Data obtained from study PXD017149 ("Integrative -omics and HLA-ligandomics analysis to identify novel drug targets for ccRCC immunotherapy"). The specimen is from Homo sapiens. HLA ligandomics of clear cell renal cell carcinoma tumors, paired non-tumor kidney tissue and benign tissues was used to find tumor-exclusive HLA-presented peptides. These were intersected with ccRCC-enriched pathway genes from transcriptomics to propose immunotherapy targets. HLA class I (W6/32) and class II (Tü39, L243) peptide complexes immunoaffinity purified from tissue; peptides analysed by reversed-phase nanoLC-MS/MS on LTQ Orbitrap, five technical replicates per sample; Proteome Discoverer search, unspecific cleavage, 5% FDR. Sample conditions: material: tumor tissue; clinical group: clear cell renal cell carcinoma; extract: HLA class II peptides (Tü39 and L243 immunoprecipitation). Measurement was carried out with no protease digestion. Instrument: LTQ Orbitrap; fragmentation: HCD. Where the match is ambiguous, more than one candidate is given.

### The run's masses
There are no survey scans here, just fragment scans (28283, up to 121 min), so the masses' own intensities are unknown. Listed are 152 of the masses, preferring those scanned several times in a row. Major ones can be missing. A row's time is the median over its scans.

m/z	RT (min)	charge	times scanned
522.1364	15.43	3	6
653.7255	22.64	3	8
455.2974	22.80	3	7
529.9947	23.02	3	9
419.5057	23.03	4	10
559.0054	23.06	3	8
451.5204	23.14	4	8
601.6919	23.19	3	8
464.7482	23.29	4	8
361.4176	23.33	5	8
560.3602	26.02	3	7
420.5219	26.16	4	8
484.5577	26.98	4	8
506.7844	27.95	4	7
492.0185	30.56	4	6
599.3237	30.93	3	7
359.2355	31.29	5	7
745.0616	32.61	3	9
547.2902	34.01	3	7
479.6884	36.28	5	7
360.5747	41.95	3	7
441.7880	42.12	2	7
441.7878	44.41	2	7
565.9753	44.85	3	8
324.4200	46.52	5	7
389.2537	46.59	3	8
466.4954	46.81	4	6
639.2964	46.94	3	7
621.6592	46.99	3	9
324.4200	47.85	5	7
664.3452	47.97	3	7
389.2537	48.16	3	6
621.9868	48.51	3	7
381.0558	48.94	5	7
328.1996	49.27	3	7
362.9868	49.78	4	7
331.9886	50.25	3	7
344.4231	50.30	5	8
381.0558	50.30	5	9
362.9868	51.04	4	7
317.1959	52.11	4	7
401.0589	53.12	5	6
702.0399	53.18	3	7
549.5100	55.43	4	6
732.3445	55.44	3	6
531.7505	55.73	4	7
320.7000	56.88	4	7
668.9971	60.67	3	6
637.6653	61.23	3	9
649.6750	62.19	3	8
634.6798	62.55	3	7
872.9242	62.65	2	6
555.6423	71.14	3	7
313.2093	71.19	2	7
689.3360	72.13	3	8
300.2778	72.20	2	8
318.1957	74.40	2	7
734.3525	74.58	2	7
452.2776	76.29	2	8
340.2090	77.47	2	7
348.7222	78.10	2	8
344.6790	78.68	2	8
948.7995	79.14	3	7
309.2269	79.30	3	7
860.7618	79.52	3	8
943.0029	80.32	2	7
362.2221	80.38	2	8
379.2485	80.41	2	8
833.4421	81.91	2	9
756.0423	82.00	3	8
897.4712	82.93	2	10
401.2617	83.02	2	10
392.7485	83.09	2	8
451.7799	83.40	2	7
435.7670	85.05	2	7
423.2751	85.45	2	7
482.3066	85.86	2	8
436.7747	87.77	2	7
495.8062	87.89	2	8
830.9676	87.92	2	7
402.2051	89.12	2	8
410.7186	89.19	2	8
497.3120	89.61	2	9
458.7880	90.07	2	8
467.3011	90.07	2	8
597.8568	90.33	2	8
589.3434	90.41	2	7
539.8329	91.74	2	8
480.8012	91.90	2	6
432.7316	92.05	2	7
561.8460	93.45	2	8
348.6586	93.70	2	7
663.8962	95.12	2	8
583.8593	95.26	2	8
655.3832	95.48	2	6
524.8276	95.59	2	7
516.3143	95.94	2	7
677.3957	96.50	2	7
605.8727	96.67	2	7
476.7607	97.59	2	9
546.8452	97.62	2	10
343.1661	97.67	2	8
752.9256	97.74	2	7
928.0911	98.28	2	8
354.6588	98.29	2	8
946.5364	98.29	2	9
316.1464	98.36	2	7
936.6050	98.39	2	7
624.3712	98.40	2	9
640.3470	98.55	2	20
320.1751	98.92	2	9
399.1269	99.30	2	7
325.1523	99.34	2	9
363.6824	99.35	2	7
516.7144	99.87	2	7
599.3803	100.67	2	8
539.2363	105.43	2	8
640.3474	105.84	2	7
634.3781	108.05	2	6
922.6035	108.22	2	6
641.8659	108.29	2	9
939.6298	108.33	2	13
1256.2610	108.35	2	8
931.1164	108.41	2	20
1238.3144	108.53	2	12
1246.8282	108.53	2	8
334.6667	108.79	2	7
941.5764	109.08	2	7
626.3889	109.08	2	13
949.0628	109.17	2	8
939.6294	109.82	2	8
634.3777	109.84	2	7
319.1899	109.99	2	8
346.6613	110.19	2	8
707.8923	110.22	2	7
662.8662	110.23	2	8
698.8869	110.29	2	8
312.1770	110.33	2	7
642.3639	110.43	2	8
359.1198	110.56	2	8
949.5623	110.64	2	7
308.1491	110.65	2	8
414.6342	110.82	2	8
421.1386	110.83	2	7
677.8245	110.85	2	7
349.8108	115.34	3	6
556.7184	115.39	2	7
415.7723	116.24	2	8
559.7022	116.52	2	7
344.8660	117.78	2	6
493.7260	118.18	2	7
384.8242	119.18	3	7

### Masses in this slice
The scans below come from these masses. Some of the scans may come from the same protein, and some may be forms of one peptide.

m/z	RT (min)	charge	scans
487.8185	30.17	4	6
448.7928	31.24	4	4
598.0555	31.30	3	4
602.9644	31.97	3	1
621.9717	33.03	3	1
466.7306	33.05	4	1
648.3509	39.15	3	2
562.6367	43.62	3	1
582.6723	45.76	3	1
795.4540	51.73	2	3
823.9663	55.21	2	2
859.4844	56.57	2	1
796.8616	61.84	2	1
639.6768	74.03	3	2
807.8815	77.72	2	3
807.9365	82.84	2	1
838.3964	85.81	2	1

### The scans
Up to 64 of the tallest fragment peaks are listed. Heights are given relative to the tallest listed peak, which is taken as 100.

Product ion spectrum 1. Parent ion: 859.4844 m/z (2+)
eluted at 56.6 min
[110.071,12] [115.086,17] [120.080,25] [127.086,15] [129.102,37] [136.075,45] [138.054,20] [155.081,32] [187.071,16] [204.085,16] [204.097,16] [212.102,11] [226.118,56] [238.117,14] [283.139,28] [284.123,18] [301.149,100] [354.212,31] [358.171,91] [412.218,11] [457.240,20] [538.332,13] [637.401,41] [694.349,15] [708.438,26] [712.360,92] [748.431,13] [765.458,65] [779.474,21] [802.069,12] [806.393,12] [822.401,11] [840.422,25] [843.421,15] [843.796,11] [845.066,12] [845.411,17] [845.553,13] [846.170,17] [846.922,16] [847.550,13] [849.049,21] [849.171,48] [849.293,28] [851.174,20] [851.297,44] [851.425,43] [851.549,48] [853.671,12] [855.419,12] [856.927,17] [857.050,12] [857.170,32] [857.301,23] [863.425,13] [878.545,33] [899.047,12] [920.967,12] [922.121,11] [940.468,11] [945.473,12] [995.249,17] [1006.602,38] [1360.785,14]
Assignments: {"204.10": "y2 +QG", "301.15": "y3 +P", "358.17": "y4 +G", "457.24": "y5 +V", "712.36": "y8 +PGT", "840.42": "y9 +Q", "708.44": "b7", "779.47": "b8 +A", "878.55": "b9 +V", "1006.60": "b10 +Q", "1360.79": "b14", "187.07": "y2-NH3", "283.14": "y3-H2O", "284.12": "y3-NH3", "694.35": "y8-H2O", "822.40": "y9-H2O", "354.21": "int PQK", "412.22": "int PGTVG", "538.33": "int PQKIA", "637.40": "int PQKIAV"}
Top candidate: AGIPQKIAVQPGTVGPQG
Estimated probability: 90%
Other contenders: none

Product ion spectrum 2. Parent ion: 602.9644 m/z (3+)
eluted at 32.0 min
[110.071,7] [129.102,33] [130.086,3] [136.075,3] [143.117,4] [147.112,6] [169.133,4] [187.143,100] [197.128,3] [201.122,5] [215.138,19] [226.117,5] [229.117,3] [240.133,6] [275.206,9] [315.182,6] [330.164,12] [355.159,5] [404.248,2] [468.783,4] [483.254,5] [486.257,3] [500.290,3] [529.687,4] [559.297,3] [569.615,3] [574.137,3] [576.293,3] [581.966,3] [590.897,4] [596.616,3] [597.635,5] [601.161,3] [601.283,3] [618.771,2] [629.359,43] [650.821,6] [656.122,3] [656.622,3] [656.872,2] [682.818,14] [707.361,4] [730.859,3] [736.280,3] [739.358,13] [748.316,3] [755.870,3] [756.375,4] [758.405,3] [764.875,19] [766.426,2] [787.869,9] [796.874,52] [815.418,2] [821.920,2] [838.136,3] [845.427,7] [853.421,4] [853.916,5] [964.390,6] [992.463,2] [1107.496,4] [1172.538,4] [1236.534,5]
Assignments: {"147.11": "y1 +K", "275.21": "y2 +K", "404.25": "y3 +E", "629.36": "y5 +PQ", "315.18": "y5^2+", "758.41": "y6 +E", "845.43": "y7 +S", "992.46": "y8 +M[Oxidation]", "1107.50": "y9 +D", "1236.53": "y10 +E", "618.77": "y10^2+", "682.82": "y11^2+ +K", "739.36": "y12^2+ +I", "796.87": "y13^2+ +D", "853.42": "y14^2+ +L", "215.14": "b2 +TL", "330.16": "b3 +D", "815.42": "b7", "129.10": "y1-H2O", "130.09": "y1-NH3", "1172.54": "y10-CH4SO", "650.82": "y11-CH4SO^2+", "707.36": "y12-CH4SO^2+", "764.88": "y13-CH4SO^2+", "787.87": "y13-H2O^2+", "197.13": "b2-H2O", "187.14": "a2", "201.12": "int LD-CO", "226.12": "int PQ", "229.12": "int LD", "355.16": "int EPQ", "483.25": "int PQEK", "486.26": "int DIKE", "853.92": "y14^2+ M+1"}
Top candidate: TLDIKEDM[Oxidation]SEPQEKK
Estimated probability: 99%
Other contenders: none

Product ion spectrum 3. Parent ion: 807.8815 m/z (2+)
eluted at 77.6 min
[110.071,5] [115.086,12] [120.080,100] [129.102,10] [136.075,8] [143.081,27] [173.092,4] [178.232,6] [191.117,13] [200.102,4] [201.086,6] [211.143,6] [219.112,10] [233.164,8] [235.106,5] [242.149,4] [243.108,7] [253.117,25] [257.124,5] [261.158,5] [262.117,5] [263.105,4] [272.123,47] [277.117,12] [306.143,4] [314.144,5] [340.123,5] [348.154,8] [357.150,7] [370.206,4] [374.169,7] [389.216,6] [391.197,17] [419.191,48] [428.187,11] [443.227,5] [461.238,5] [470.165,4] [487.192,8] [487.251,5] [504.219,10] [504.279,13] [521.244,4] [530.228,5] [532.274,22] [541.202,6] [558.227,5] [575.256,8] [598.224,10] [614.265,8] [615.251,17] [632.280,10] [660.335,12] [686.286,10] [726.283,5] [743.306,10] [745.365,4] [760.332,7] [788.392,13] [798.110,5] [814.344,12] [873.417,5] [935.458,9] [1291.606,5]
Assignments: {"253.12": "y2 +FS", "143.08": "b2 +AA", "272.12": "b3 +E", "419.19": "b4 +F", "532.27": "b5 +I", "660.34": "b6 +Q", "788.39": "b7 +Q", "935.46": "b8 +F", "1291.61": "b11 +NNQ", "235.11": "y2-H2O", "306.14": "y3-H2O", "115.09": "a2", "391.20": "a4", "504.28": "a5", "173.09": "int AE-CO", "191.12": "int AF-CO", "200.10": "int QA", "201.09": "int AE", "219.11": "int AF", "233.16": "int FI-CO", "242.15": "int IQ", "243.11": "int NQ", "257.12": "int QQ", "261.16": "int FI", "262.12": "int FN", "277.12": "int EF", "314.14": "int NQA", "348.15": "int AEF", "357.15": "int NNQ", "370.21": "int IQQ", "389.22": "int FIQ", "428.19": "int NNQA", "461.24": "int AEFI", "504.22": "int QFNN", "120.08": "Imm-F"}
Top candidate: AAEFIQQFNNQAFS
Estimated probability: 99%
Other contenders: none

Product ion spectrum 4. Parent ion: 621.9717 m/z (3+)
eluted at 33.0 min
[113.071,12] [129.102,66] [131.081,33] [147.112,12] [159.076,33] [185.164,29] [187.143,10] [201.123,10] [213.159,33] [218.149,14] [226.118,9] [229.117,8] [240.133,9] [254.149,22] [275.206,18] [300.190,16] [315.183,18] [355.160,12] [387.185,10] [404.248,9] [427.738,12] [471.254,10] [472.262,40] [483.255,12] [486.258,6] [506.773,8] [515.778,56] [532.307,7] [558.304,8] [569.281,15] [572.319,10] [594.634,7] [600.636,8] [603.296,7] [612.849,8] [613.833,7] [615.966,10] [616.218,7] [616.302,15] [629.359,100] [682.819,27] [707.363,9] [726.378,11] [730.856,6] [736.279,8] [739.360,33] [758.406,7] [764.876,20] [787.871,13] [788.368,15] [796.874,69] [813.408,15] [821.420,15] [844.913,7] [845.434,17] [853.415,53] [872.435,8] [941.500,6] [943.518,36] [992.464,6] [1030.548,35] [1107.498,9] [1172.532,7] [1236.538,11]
Against scan 2, the neutral mass is about 57.02 Da heavier. Recurring here: that scan's y7, y8, y9, y10, y11^2+, y12^2+, y13^2+ and y14^2+. Moved by the same mass: that scan's b3 to 387.19 (b4 here), b7 to 872.44 (b8 here).
Assignments: {"147.11": "y1 +K", "275.21": "y2 +K", "404.25": "y3 +E", "532.31": "y4 +Q", "629.36": "y5 +P", "315.18": "y5^2+", "758.41": "y6 +E", "845.43": "y7 +S", "992.46": "y8 +M[Oxidation]", "1107.50": "y9 +D", "1236.54": "y10 +E", "682.82": "y11^2+ +K", "739.36": "y12^2+ +I", "796.87": "y13^2+ +D", "853.42": "y14^2+ +L", "569.28": "y14^3+", "159.08": "b2 +GT", "387.19": "b4 +LD", "872.44": "b8", "129.10": "y1-H2O", "1172.53": "y10-CH4SO", "707.36": "y12-CH4SO^2+", "764.88": "y13-CH4SO^2+", "787.87": "y13-H2O^2+", "788.37": "y13-NH3^2+", "821.42": "y14-CH4SO^2+", "254.15": "b3-H2O", "131.08": "a2", "600.64": "prec-CH4SO^3+", "615.97": "prec-H2O^3+", "201.12": "int LD-CO", "226.12": "int PQ", "229.12": "int LD", "355.16": "int EPQ", "483.26": "int PQEK", "486.26": "int DIKE", "616.30": "prec-H2O^3+ M+1"}
Top candidate: GTLDIKEDM[Oxidation]SEPQEKK
Estimated probability: 99%
Other contenders: none

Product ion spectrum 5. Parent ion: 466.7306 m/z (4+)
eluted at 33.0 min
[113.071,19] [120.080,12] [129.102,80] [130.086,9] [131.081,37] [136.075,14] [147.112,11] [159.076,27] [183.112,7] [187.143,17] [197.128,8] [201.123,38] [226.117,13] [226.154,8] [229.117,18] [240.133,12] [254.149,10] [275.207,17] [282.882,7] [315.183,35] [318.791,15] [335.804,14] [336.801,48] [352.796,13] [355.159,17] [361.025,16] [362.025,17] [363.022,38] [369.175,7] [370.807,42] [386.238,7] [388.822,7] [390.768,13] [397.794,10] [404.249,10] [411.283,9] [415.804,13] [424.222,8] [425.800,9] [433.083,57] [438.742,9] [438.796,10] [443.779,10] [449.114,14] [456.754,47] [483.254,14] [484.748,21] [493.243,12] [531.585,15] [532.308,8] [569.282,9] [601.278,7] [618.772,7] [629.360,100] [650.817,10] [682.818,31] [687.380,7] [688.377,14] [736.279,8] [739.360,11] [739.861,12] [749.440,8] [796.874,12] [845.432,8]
The same neutral mass as scan 4, in a different charge state and at about the same time. Recurring here: scan 4's y4, y5, y5^2+, y7, y11^2+, y12^2+, y13^2+ and y14^3+.
Assignments: {"147.11": "y1 +K", "275.21": "y2 +K", "404.25": "y3 +E", "532.31": "y4 +Q", "629.36": "y5 +P", "315.18": "y5^2+", "845.43": "y7 +SE", "618.77": "y10^2+ +EDM[Oxidation]", "682.82": "y11^2+ +K", "739.36": "y12^2+ +I", "493.24": "y12^3+", "796.87": "y13^2+ +D", "531.59": "y13^3+", "569.28": "y14^3+ +L", "159.08": "b2 +GT", "129.10": "y1-H2O", "130.09": "y1-NH3", "386.24": "y3-H2O", "650.82": "y11-CH4SO^2+", "254.15": "b3-H2O", "369.18": "b4-H2O", "131.08": "a2", "355.16": "int EPQ", "483.25": "int PQEK", "739.86": "y12^2+ M+1"}
Top candidate: GTLDIKEDM[Oxidation]SEPQEKK
Estimated probability: 99%
Other contenders: none

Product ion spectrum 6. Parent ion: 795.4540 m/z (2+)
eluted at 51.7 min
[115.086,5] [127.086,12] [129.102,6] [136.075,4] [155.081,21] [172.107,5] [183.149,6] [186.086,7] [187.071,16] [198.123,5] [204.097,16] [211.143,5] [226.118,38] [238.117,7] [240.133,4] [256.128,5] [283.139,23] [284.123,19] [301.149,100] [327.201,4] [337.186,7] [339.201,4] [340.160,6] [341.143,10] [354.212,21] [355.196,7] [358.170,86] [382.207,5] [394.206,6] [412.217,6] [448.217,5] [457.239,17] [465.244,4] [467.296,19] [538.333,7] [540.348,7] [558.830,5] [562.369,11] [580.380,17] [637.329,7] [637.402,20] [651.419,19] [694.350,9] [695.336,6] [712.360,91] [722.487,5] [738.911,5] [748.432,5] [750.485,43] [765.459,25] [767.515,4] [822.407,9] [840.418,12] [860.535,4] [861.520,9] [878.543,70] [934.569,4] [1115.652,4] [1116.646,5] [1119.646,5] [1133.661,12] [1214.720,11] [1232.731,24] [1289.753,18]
Compared with scan 1, the neutral mass is about 128.06 Da lighter. Shared peaks include scan 1's y2, y3, y4, y5, y8 and y9. Moved by the same mass: that scan's b7 to 580.38 (b5 here), b8 to 651.42 (b6 here), b9 to 750.49 (b7 here), b10 to 878.54 (b8 here), b14 to 1232.73 (b12 here).
Assignments: {"204.10": "y2 +QG", "301.15": "y3 +P", "358.17": "y4 +G", "457.24": "y5 +V", "712.36": "y8 +PGT", "840.42": "y9 +Q", "738.91": "y15^2+", "211.14": "b2 +IP", "339.20": "b3 +Q", "467.30": "b4 +K", "580.38": "b5 +I", "651.42": "b6 +A", "750.49": "b7 +V", "878.54": "b8 +Q", "1133.66": "b11 +PGT", "1232.73": "b12 +V", "1289.75": "b13 +G", "186.09": "y2-H2O", "187.07": "y2-NH3", "283.14": "y3-H2O", "284.12": "y3-NH3", "340.16": "y4-H2O", "341.14": "y4-NH3", "694.35": "y8-H2O", "695.34": "y8-NH3", "822.41": "y9-H2O", "562.37": "b5-H2O", "860.54": "b8-H2O", "861.52": "b8-NH3", "1115.65": "b11-H2O", "1116.65": "b11-NH3", "1214.72": "b12-H2O", "183.15": "a2", "722.49": "a7", "127.09": "int PG-CO", "155.08": "int PG", "198.12": "int PQ-CO", "226.12": "int PQ", "238.12": "int PGT-H2O", "256.13": "int PGT", "354.21": "int PQK", "355.20": "int PGTV", "382.21": "int VQPG", "412.22": "int PGTVG", "538.33": "int PQKIA", "637.40": "int PQKIAV"}
Top candidate: IPQKIAVQPGTVGPQG
Estimated probability: 99%
Other contenders: none

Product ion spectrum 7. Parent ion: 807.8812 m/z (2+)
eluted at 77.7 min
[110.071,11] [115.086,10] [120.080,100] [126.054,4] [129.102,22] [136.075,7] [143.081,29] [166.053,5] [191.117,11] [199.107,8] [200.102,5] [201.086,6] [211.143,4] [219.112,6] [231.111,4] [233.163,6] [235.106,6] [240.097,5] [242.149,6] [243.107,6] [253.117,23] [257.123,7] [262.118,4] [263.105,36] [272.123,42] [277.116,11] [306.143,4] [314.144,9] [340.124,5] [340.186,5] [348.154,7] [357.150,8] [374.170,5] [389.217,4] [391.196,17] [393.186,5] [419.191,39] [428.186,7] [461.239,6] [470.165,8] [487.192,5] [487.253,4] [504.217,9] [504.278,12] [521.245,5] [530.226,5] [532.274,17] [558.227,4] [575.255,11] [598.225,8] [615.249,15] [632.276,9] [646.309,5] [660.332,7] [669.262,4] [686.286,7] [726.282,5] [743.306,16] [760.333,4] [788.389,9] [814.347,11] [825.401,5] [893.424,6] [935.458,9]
Same precursor as scan 3 and at about the same time. Recurring here: that scan's b2, b3, b4, b5, b6, b7, b8 and y2.
Assignments: {"253.12": "y2 +FS", "143.08": "b2 +AA", "272.12": "b3 +E", "419.19": "b4 +F", "532.27": "b5 +I", "660.33": "b6 +Q", "788.39": "b7 +Q", "935.46": "b8 +F", "235.11": "y2-H2O", "306.14": "y3-H2O", "115.09": "a2", "391.20": "a4", "504.28": "a5", "191.12": "int AF-CO", "200.10": "int QA", "201.09": "int AE", "219.11": "int AF", "242.15": "int IQ", "243.11": "int NQ", "257.12": "int QQ", "262.12": "int FN", "277.12": "int EF", "314.14": "int NQA", "348.15": "int AEF", "357.15": "int NNQ", "389.22": "int FIQ", "428.19": "int NNQA", "461.24": "int AEFI", "504.22": "int QFNN", "120.08": "Imm-F"}
Top candidate: AAEFIQQFNNQAFS
Estimated probability: 99%
Other contenders: none

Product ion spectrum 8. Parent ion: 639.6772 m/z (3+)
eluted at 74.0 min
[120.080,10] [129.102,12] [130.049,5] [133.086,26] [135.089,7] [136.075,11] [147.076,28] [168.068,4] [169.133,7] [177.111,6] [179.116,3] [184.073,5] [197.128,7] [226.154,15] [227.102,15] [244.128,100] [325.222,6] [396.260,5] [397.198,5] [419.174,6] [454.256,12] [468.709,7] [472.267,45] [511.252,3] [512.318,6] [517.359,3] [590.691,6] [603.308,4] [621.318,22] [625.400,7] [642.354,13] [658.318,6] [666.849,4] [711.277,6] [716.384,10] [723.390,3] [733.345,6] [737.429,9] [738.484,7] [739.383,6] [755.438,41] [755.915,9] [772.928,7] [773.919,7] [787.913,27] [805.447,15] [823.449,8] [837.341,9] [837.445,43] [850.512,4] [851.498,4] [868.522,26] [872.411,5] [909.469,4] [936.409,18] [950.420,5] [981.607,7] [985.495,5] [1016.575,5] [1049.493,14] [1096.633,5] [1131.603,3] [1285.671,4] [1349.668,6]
Assignments: {"147.08": "y1 +Q", "244.13": "y2 +P", "642.35": "y5 +RLE", "755.44": "y6 +L", "868.52": "y7 +L", "981.61": "y8 +L", "1096.63": "y9 +D", "909.47": "y15^2+", "197.13": "b2 +VP", "325.22": "b3 +K", "396.26": "b4 +A", "658.32": "b6 +M[Oxidation]D", "936.41": "b8 +YD", "468.71": "b8^2+", "1049.49": "b9 +L", "716.38": "b12^2+ +LLR", "772.93": "b13^2+ +L", "837.45": "b14^2+ +E", "130.05": "y1-NH3", "227.10": "y2-NH3", "737.43": "y6-H2O", "850.51": "y7-H2O", "851.50": "y7-NH3", "179.12": "b2-H2O", "872.41": "b8-CH4SO", "985.50": "b9-CH4SO", "169.13": "a2", "226.15": "int PK", "512.32": "int LRLE", "136.08": "Imm-Y"}
Top candidate: VPKAM[Oxidation]DYDLLLRLEPQ
Estimated probability: 99%
Other contenders: none

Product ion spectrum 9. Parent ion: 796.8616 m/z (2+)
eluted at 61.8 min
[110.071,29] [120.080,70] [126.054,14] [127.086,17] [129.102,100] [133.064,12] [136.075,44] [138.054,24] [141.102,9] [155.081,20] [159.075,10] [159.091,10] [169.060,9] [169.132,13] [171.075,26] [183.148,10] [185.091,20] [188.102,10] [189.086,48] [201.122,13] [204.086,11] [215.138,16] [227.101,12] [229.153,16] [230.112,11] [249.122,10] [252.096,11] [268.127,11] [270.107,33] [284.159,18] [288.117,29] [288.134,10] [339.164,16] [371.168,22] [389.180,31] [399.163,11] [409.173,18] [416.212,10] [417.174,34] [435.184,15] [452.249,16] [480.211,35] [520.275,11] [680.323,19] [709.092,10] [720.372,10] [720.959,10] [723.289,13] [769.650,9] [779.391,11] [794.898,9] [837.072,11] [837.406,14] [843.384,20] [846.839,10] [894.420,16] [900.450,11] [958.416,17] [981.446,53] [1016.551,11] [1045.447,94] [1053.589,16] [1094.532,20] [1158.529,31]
Assignments: {"409.17": "y3 +M[Oxidation]DK", "480.21": "y4 +A", "680.32": "y6 +SI", "843.38": "y7 +Y", "958.42": "y8 +D", "1045.45": "y9 +S", "1158.53": "y10 +I", "288.12": "b3 +EGT", "435.18": "b4 +F", "129.10": "y1-H2O", "416.21": "y4-CH4SO", "779.39": "y7-CH4SO", "894.42": "y8-CH4SO", "981.45": "y9-CH4SO", "1094.53": "y10-CH4SO", "169.06": "b2-H2O", "270.11": "b3-H2O", "417.17": "b4-H2O", "159.08": "a2", "120.08": "Imm-F", "136.08": "Imm-Y"}
Top candidate: EGTFISDYSIAM[Oxidation]DK
Estimated probability: 99%
Other contenders: none

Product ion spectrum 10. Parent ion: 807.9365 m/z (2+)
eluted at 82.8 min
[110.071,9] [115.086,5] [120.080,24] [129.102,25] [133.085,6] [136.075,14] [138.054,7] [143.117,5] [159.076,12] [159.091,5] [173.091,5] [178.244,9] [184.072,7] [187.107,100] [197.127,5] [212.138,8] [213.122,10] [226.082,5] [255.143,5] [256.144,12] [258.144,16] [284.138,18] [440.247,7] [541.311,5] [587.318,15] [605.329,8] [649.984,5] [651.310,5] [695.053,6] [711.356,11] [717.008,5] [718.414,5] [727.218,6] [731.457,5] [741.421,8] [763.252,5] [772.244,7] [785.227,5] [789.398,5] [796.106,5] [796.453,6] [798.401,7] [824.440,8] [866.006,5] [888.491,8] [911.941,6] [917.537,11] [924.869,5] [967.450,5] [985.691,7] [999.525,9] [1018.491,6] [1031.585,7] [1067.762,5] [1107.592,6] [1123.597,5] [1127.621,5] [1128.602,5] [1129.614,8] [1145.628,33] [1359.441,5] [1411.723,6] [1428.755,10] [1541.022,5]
Assignments: {"187.11": "y2 +PA", "159.08": "b2 +SA", "258.14": "b3 +V", "605.33": "b6 +FSL", "718.41": "b7 +L", "917.54": "b9 +KA", "1031.59": "b10 +N", "1145.63": "b11 +N", "1428.76": "b13 +PW", "587.32": "b6-H2O", "1127.62": "b11-H2O", "1128.60": "b11-NH3", "1411.72": "b13-NH3", "256.14": "int PW-CO", "284.14": "int PW", "120.08": "Imm-F", "159.09": "Imm-W"}
Top candidate: SAVFSLLKANNPWPA
Estimated probability: 99%
Other contenders: none

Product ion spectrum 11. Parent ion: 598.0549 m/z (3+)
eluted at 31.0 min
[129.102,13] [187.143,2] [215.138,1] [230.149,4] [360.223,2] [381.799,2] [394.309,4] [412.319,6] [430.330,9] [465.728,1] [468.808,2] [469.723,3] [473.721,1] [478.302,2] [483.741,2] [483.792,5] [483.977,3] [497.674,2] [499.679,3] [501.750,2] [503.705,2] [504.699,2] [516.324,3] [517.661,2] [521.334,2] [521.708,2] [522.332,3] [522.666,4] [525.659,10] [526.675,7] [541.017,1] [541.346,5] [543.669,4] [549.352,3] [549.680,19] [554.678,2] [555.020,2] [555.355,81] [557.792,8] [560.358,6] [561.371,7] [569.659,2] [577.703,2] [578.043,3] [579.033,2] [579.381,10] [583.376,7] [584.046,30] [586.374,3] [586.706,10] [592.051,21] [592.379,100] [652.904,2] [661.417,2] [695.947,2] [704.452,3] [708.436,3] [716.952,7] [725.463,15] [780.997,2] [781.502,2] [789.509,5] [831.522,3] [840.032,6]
Assignments: {"360.22": "y4", "516.32": "y5 +R", "725.46": "y13^2+", "483.98": "y13^3+", "789.51": "y14^2+ +K", "526.68": "y14^3+", "840.03": "y15^2+ +T", "560.36": "y15^3+", "215.14": "b2 +IT", "468.81": "b8^2+", "129.10": "y1-H2O", "716.95": "y13-NH3^2+", "781.00": "y14-NH3^2+", "831.52": "y15-NH3^2+", "187.14": "a2", "592.05": "prec-H2O^3+", "592.38": "prec-NH3^3+", "781.50": "y14-NH3^2+ M+1"}
Top candidate: ITKPAIRRLARRGGVK
Estimated probability: 90%
Other contenders: none

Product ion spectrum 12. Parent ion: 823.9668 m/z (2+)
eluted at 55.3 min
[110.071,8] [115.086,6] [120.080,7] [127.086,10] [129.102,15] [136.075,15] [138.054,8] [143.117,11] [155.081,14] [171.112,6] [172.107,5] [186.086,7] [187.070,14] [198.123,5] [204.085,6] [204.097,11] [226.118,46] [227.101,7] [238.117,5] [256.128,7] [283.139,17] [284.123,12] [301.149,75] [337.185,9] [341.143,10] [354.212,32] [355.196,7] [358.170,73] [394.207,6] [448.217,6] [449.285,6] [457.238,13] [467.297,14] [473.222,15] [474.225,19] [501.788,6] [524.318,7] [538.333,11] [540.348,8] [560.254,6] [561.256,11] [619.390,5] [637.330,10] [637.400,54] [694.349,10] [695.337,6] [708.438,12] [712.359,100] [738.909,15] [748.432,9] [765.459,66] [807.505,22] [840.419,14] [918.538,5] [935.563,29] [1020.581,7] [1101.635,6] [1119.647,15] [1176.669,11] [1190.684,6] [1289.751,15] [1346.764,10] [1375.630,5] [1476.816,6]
Compared with scan 6, the neutral mass is about 57.03 Da heavier. Recurring here: scan 6's y2, y3, y4, y5, y8, y9 and y15^2+. Moved by the same mass: scan 6's b4 to 524.32 (b5 here), b5 to 637.40 (b6 here), b6 to 708.44 (b7 here), b7 to 807.51 (b8 here), b8 to 935.56 (b9 here).
Assignments: {"204.10": "y2 +QG", "301.15": "y3 +P", "358.17": "y4 +G", "457.24": "y5 +V", "712.36": "y8 +PGT", "840.42": "y9 +Q", "1476.82": "y15", "738.91": "y15^2+", "171.11": "b2 +GI", "524.32": "b5 +PQK", "637.40": "b6 +I", "708.44": "b7 +A", "807.51": "b8 +V", "935.56": "b9 +Q", "1190.68": "b12 +PGT", "1289.75": "b13 +V", "1346.76": "b14 +G", "186.09": "y2-H2O", "187.07": "y2-NH3", "283.14": "y3-H2O", "284.12": "y3-NH3", "341.14": "y4-NH3", "694.35": "y8-H2O", "695.34": "y8-NH3", "619.39": "b6-H2O", "918.54": "b9-NH3", "143.12": "a2", "127.09": "int PG-CO", "155.08": "int PG", "198.12": "int PQ-CO", "226.12": "int PQ", "238.12": "int PGT-H2O", "256.13": "int PGT", "354.21": "int PQK", "355.20": "int PGTV", "467.30": "int IPQK", "538.33": "int PQKIA"}
Top candidate: GIPQKIAVQPGTVGPQG
Estimated probability: 99%
Other contenders: none

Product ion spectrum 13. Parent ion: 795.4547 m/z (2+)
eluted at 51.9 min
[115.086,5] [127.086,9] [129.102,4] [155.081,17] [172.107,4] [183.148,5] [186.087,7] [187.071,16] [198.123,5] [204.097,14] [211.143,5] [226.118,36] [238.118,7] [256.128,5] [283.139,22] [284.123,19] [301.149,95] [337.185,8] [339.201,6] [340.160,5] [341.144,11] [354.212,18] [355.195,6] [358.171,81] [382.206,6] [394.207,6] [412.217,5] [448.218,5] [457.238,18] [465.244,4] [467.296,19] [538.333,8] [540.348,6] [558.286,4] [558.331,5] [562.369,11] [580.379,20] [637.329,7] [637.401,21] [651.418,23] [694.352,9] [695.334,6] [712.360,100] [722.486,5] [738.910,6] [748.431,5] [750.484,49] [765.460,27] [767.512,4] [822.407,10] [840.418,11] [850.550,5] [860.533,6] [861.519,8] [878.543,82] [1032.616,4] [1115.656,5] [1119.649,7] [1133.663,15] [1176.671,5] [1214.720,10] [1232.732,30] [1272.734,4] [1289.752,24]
The same precursor as scan 6 and at about the same time. The peaks in common include that scan's b13, y2, y3, y4, y5, y8, y9 and y15^2+.
Assignments: {"204.10": "y2 +QG", "301.15": "y3 +P", "358.17": "y4 +G", "457.24": "y5 +V", "558.29": "y6 +T", "712.36": "y8 +PG", "840.42": "y9 +Q", "738.91": "y15^2+", "211.14": "b2 +IP", "339.20": "b3 +Q", "467.30": "b4 +K", "580.38": "b5 +I", "651.42": "b6 +A", "750.48": "b7 +V", "878.54": "b8 +Q", "1032.62": "b10 +PG", "1133.66": "b11 +T", "1232.73": "b12 +V", "1289.75": "b13 +G", "186.09": "y2-H2O", "187.07": "y2-NH3", "283.14": "y3-H2O", "284.12": "y3-NH3", "340.16": "y4-H2O", "341.14": "y4-NH3", "694.35": "y8-H2O", "695.33": "y8-NH3", "822.41": "y9-H2O", "562.37": "b5-H2O", "860.53": "b8-H2O", "861.52": "b8-NH3", "1115.66": "b11-H2O", "558.33": "b11-H2O^2+", "1214.72": "b12-H2O", "1272.73": "b13-NH3", "183.15": "a2", "722.49": "a7", "850.55": "a8", "127.09": "int PG-CO", "155.08": "int PG", "198.12": "int PQ-CO", "226.12": "int PQ", "238.12": "int PGT-H2O", "256.13": "int PGT", "354.21": "int PQK", "355.20": "int PGTV", "382.21": "int VQPG", "412.22": "int PGTVG", "538.33": "int PQKIA", "637.40": "int PQKIAV"}
Top candidate: IPQKIAVQPGTVGPQG
Estimated probability: 99%
Other contenders: none

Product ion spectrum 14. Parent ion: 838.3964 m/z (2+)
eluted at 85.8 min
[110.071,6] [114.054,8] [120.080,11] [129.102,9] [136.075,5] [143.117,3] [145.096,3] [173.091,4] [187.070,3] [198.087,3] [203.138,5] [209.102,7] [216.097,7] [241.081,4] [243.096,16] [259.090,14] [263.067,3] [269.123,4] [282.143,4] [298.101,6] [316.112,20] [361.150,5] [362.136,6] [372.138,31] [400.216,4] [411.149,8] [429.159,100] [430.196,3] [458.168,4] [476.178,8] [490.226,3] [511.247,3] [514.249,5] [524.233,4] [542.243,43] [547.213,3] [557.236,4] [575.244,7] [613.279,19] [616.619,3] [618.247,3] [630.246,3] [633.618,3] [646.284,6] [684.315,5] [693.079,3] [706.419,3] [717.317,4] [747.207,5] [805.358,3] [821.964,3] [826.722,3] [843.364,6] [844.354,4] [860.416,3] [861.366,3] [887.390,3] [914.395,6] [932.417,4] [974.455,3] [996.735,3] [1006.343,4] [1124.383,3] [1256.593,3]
Assignments: {"203.14": "y2 +AL", "114.05": "b1 +[Acetyl]-A", "243.10": "b2 +E", "372.14": "b3 +E", "429.16": "b4 +G", "542.24": "b5 +I", "613.28": "b6 +A", "684.32": "b7 +A", "400.22": "y4-H2O", "860.42": "y8-H2O", "974.46": "y10-H2O", "411.15": "b4-H2O", "524.23": "b5-H2O", "514.25": "a5", "145.10": "int TA-CO", "173.09": "int TA", "187.07": "int EG", "198.09": "int NT-H2O", "216.10": "int NT", "241.08": "int EE-H2O", "259.09": "int EE", "263.07": "int M[Oxidation]D", "298.10": "int EEG-H2O", "316.11": "int EEG", "361.15": "int GGVM[Oxidation]", "362.14": "int VM[Oxidation]D", "476.18": "int M[Oxidation]DVN"}
Top candidate: [Acetyl]-AEEGIAAGGVM[Oxidation]DVNTAL
Estimated probability: 99%
Other contenders: none

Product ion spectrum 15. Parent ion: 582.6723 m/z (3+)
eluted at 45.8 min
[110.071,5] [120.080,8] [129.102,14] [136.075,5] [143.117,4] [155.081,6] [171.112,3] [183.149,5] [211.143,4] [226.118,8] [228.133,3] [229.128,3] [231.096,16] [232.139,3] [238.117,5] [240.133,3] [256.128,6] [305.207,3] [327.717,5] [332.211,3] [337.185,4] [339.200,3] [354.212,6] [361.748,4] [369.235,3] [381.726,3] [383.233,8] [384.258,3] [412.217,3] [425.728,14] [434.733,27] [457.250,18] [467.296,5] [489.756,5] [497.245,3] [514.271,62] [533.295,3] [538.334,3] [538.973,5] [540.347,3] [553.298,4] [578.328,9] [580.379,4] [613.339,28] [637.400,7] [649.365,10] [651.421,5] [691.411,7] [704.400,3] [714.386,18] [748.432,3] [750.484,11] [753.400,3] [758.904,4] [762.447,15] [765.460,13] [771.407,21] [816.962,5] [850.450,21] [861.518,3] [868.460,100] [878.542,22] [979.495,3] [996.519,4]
Compared with scan 13, the neutral mass is about 156.10 Da heavier. The peaks in common include scan 13's b2, b3, b4, b5, b6, b7 and b8. Moved by the same mass: scan 13's y3 to 457.25 (y4 here), y4 to 514.27 (y5 here), y5 to 613.34 (y6 here), y6 to 714.39 (y7 here), y8 to 868.46 (y9 here).
Assignments: {"232.14": "y2 +GR", "457.25": "y4 +PQ", "229.13": "y4^2+", "514.27": "y5 +G", "613.34": "y6 +V", "714.39": "y7 +T", "771.41": "y8 +G", "868.46": "y9 +P", "434.73": "y9^2+", "996.52": "y10 +Q", "704.40": "y14^2+", "816.96": "y16^2+ +PQ", "211.14": "b2 +IP", "339.20": "b3 +Q", "467.30": "b4 +K", "580.38": "b5 +I", "651.42": "b6 +A", "750.48": "b7 +V", "878.54": "b8 +Q", "497.25": "y5-NH3", "753.40": "y8-H2O", "850.45": "y9-H2O", "425.73": "y9-H2O^2+", "979.50": "y10-NH3", "489.76": "y10-H2O^2+", "861.52": "b8-NH3", "183.15": "a2", "143.12": "int AV-CO", "155.08": "int PG", "171.11": "int AV", "226.12": "int PQ", "228.13": "int VQ", "238.12": "int PGT-H2O", "256.13": "int PGT", "354.21": "int PQK", "412.22": "int PGTVG", "538.33": "int PQKIA", "637.40": "int PQKIAV"}
Top candidate: IPQKIAVQPGTVGPQGR
Estimated probability: 99%
Other contenders: none

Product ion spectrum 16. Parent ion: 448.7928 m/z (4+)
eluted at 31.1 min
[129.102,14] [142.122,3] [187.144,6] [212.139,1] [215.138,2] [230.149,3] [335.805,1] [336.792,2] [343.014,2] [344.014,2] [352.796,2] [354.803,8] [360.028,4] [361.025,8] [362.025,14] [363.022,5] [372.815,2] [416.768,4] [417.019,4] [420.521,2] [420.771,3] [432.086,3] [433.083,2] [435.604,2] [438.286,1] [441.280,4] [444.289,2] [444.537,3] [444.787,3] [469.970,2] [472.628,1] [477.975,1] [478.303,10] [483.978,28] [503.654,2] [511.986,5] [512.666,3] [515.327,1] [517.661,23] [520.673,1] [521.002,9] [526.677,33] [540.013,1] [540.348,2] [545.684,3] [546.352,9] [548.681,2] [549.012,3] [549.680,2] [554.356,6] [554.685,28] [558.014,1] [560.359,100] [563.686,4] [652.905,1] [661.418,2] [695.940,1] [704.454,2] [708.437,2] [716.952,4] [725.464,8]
The same neutral mass as scan 11, in a different charge state and at about the same time. Shared peaks include scan 11's b2, y13^2+, y13^3+, y14^3+ and y15^3+.
Assignments: {"725.46": "y13^2+", "483.98": "y13^3+", "526.68": "y14^3+ +K", "560.36": "y15^3+ +T", "420.52": "y15^4+", "215.14": "b2 +IT", "129.10": "y1-H2O", "716.95": "y13-NH3^2+", "187.14": "a2", "444.29": "prec-H2O^4+", "444.54": "prec-NH3^4+", "212.14": "int TK-H2O", "230.15": "int TK", "420.77": "y15^4+ M+1", "444.79": "prec-NH3^4+ M+1"}
Top candidate: ITKPAIRRLARRGGVK
Estimated probability: 60%
Other contenders: none

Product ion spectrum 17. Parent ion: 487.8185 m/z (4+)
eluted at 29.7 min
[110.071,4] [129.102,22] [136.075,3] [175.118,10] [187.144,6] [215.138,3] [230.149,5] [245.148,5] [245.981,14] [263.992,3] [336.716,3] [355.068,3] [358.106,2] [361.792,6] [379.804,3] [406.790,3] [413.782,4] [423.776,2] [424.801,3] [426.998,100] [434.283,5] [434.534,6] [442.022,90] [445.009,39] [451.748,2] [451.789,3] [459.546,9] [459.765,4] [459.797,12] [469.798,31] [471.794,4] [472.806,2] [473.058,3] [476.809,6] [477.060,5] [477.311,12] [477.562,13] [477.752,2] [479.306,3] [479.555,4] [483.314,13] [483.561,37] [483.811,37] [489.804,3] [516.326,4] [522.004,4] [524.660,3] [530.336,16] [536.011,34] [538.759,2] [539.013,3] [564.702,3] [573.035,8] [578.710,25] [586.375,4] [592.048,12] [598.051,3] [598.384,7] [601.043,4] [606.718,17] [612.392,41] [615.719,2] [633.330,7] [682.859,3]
Compared with scan 11, the neutral mass is about 156.10 Da heavier. Recurring here: scan 11's b2. Moved by the same mass, divided by the ion's charge: scan 11's y4 to 516.33 (y5 here), y13^3+ to 536.01 (y14^3+ here), y14^3+ to 578.71 (y15^3+ here), y15^3+ to 612.39 (y16^3+ here).
Assignments: {"175.12": "y1 +R", "516.33": "y5", "336.72": "y6^2+ +R", "536.01": "y14^3+", "578.71": "y15^3+ +K", "434.28": "y15^4+", "612.39": "y16^3+ +T", "459.55": "y16^4+", "215.14": "b2 +IT", "592.05": "b16^3+", "187.14": "a2", "483.31": "prec-H2O^4+", "483.56": "prec-NH3^4+", "434.53": "y15^4+ M+1", "459.80": "y16^4+ M+1", "483.81": "prec-NH3^4+ M+1"}
Top candidate: ITKPAIRRLARRGGVKR
Estimated probability: 90%
Other contenders: none

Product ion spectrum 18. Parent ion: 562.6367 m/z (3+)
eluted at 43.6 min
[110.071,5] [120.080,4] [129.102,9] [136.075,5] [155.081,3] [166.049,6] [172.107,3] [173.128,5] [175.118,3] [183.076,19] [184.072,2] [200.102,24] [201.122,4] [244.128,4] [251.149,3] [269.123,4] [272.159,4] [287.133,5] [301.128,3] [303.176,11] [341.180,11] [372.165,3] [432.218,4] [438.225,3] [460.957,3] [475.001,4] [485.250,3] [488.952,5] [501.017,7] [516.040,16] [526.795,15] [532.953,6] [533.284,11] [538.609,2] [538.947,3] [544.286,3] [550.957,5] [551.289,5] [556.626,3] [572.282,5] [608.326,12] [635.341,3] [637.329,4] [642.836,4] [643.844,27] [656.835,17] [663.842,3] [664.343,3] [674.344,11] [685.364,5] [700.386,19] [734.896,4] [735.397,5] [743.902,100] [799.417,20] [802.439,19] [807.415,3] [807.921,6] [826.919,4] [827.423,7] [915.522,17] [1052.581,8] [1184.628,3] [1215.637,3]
Assignments: {"175.12": "y1 +R", "303.18": "y2 +Q", "432.22": "y3 +E", "674.34": "y5 +IE", "802.44": "y6 +K", "915.52": "y7 +L", "1052.58": "y8 +H", "526.80": "y8^2+", "1215.64": "y9 +Y", "608.33": "y9^2+", "643.84": "y10^2+ +A", "700.39": "y11^2+ +I", "743.90": "y12^2+ +S", "200.10": "b2 +AQ", "287.13": "b3 +S", "734.90": "y12-H2O^2+", "799.42": "y13-NH3^2+", "183.08": "b2-NH3", "269.12": "b3-H2O", "172.11": "a2", "556.63": "prec-H2O^3+", "173.13": "int SI-CO", "201.12": "int SI", "251.15": "int HL", "272.16": "int SIA", "301.13": "int YH", "372.17": "int AYH", "485.25": "int IAYH", "110.07": "Imm-H", "136.08": "Imm-Y", "735.40": "y12-H2O^2+ M+1"}
Top candidate: AQSIAYHLKIEEQR
Estimated probability: 99%
Other contenders: none

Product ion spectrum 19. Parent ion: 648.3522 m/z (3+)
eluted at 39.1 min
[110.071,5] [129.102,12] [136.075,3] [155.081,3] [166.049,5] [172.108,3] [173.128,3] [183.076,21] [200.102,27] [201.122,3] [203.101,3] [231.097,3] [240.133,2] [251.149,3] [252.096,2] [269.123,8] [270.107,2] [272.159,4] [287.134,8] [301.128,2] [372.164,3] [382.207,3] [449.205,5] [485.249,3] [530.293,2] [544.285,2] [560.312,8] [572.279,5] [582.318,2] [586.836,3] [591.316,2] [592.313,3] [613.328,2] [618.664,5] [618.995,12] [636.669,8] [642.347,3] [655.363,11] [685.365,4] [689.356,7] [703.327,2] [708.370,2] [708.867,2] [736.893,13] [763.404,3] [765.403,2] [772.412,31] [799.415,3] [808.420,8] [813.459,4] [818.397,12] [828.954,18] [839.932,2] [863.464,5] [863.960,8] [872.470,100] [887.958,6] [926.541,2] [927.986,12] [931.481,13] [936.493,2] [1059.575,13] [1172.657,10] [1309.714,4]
Compared with scan 18, this peptide measures about 257.15 Da heavier. Recurring here: that scan's b2 and b3. Moved by the same mass: scan 18's y2 to 560.31 (y4 here), y3 to 689.36 (y5 here), y5 to 931.48 (y7 here), y6 to 1059.58 (y8 here), y7 to 1172.66 (y9 here).
Assignments: {"560.31": "y4", "689.36": "y5 +E", "818.40": "y6 +E", "931.48": "y7 +I", "1059.58": "y8 +K", "530.29": "y8^2+", "1172.66": "y9 +L", "586.84": "y9^2+", "1309.71": "y10 +H", "655.36": "y10^2+", "736.89": "y11^2+ +Y", "772.41": "y12^2+ +A", "828.95": "y13^2+ +I", "872.47": "y14^2+ +S", "936.49": "y15^2+ +Q", "200.10": "b2 +AQ", "287.13": "b3 +S", "129.10": "y1-H2O", "763.40": "y12-H2O^2+", "863.46": "y14-H2O^2+", "863.96": "y14-NH3^2+", "927.99": "y15-NH3^2+", "183.08": "b2-NH3", "269.12": "b3-H2O", "270.11": "b3-NH3", "382.21": "b4-H2O", "172.11": "a2", "642.35": "prec-H2O^3+", "173.13": "int SI-CO", "201.12": "int SI", "251.15": "int HL", "272.16": "int SIA", "301.13": "int YH", "372.16": "int AYH", "485.25": "int IAYH", "110.07": "Imm-H", "136.08": "Imm-Y"}
Top candidate: AQSIAYHLKIEEQREK
Estimated probability: 99%
Other contenders: none

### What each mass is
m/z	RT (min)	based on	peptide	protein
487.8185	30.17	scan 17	ITKPAIRRLARRGGVKR	H4C1
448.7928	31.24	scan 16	ITKPAIRRLARRGGVK (uncertain)	H4C1, if the peptide is right
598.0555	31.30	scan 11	ITKPAIRRLARRGGVK	H4C1
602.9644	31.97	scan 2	TLDIKEDM[Oxidation]SEPQEKK	SPARCL1
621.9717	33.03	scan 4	GTLDIKEDM[Oxidation]SEPQEKK	SPARCL1
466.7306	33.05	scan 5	GTLDIKEDM[Oxidation]SEPQEKK	SPARCL1
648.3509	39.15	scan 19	AQSIAYHLKIEEQREK	SPARCL1
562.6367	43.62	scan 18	AQSIAYHLKIEEQR	SPARCL1
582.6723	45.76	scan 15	IPQKIAVQPGTVGPQGR	COL4A2
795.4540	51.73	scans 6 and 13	IPQKIAVQPGTVGPQG	COL4A2
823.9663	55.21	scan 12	GIPQKIAVQPGTVGPQG	COL4A2
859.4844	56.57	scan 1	AGIPQKIAVQPGTVGPQG	COL4A2
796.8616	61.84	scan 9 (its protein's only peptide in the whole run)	EGTFISDYSIAM[Oxidation]DK	GIP (rests on one peptide)
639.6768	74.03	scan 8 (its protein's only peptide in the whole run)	VPKAM[Oxidation]DYDLLLRLEPQ	LAMB2 (rests on one peptide)
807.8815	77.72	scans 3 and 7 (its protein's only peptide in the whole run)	AAEFIQQFNNQAFS	NSF (rests on one peptide)
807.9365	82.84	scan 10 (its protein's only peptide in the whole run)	SAVFSLLKANNPWPA	INHBE (rests on one peptide)
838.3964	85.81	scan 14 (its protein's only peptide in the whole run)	[Acetyl]-AEEGIAAGGVM[Oxidation]DVNTAL	RPS12 (rests on one peptide)

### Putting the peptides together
- Scans 1, 6, 12, 13 and 15: 4 peptides of Collagen alpha-2(IV) chain (COL4A2, P08572). These scans cover residues 1391-1409 of its 1712 residues.
- Scans 2, 4, 5, 18 and 19: 4 peptides of SPARC-like protein 1 (SPARCL1, Q14515). These scans cover residues 118-133 and 374-389 of its 664 residues.
- Scans 11 and 17: 2 peptides of Histone H4 (H4C1, P62805). These scans cover residues 30-46 of its 103 residues. Scan 16 may belong here too.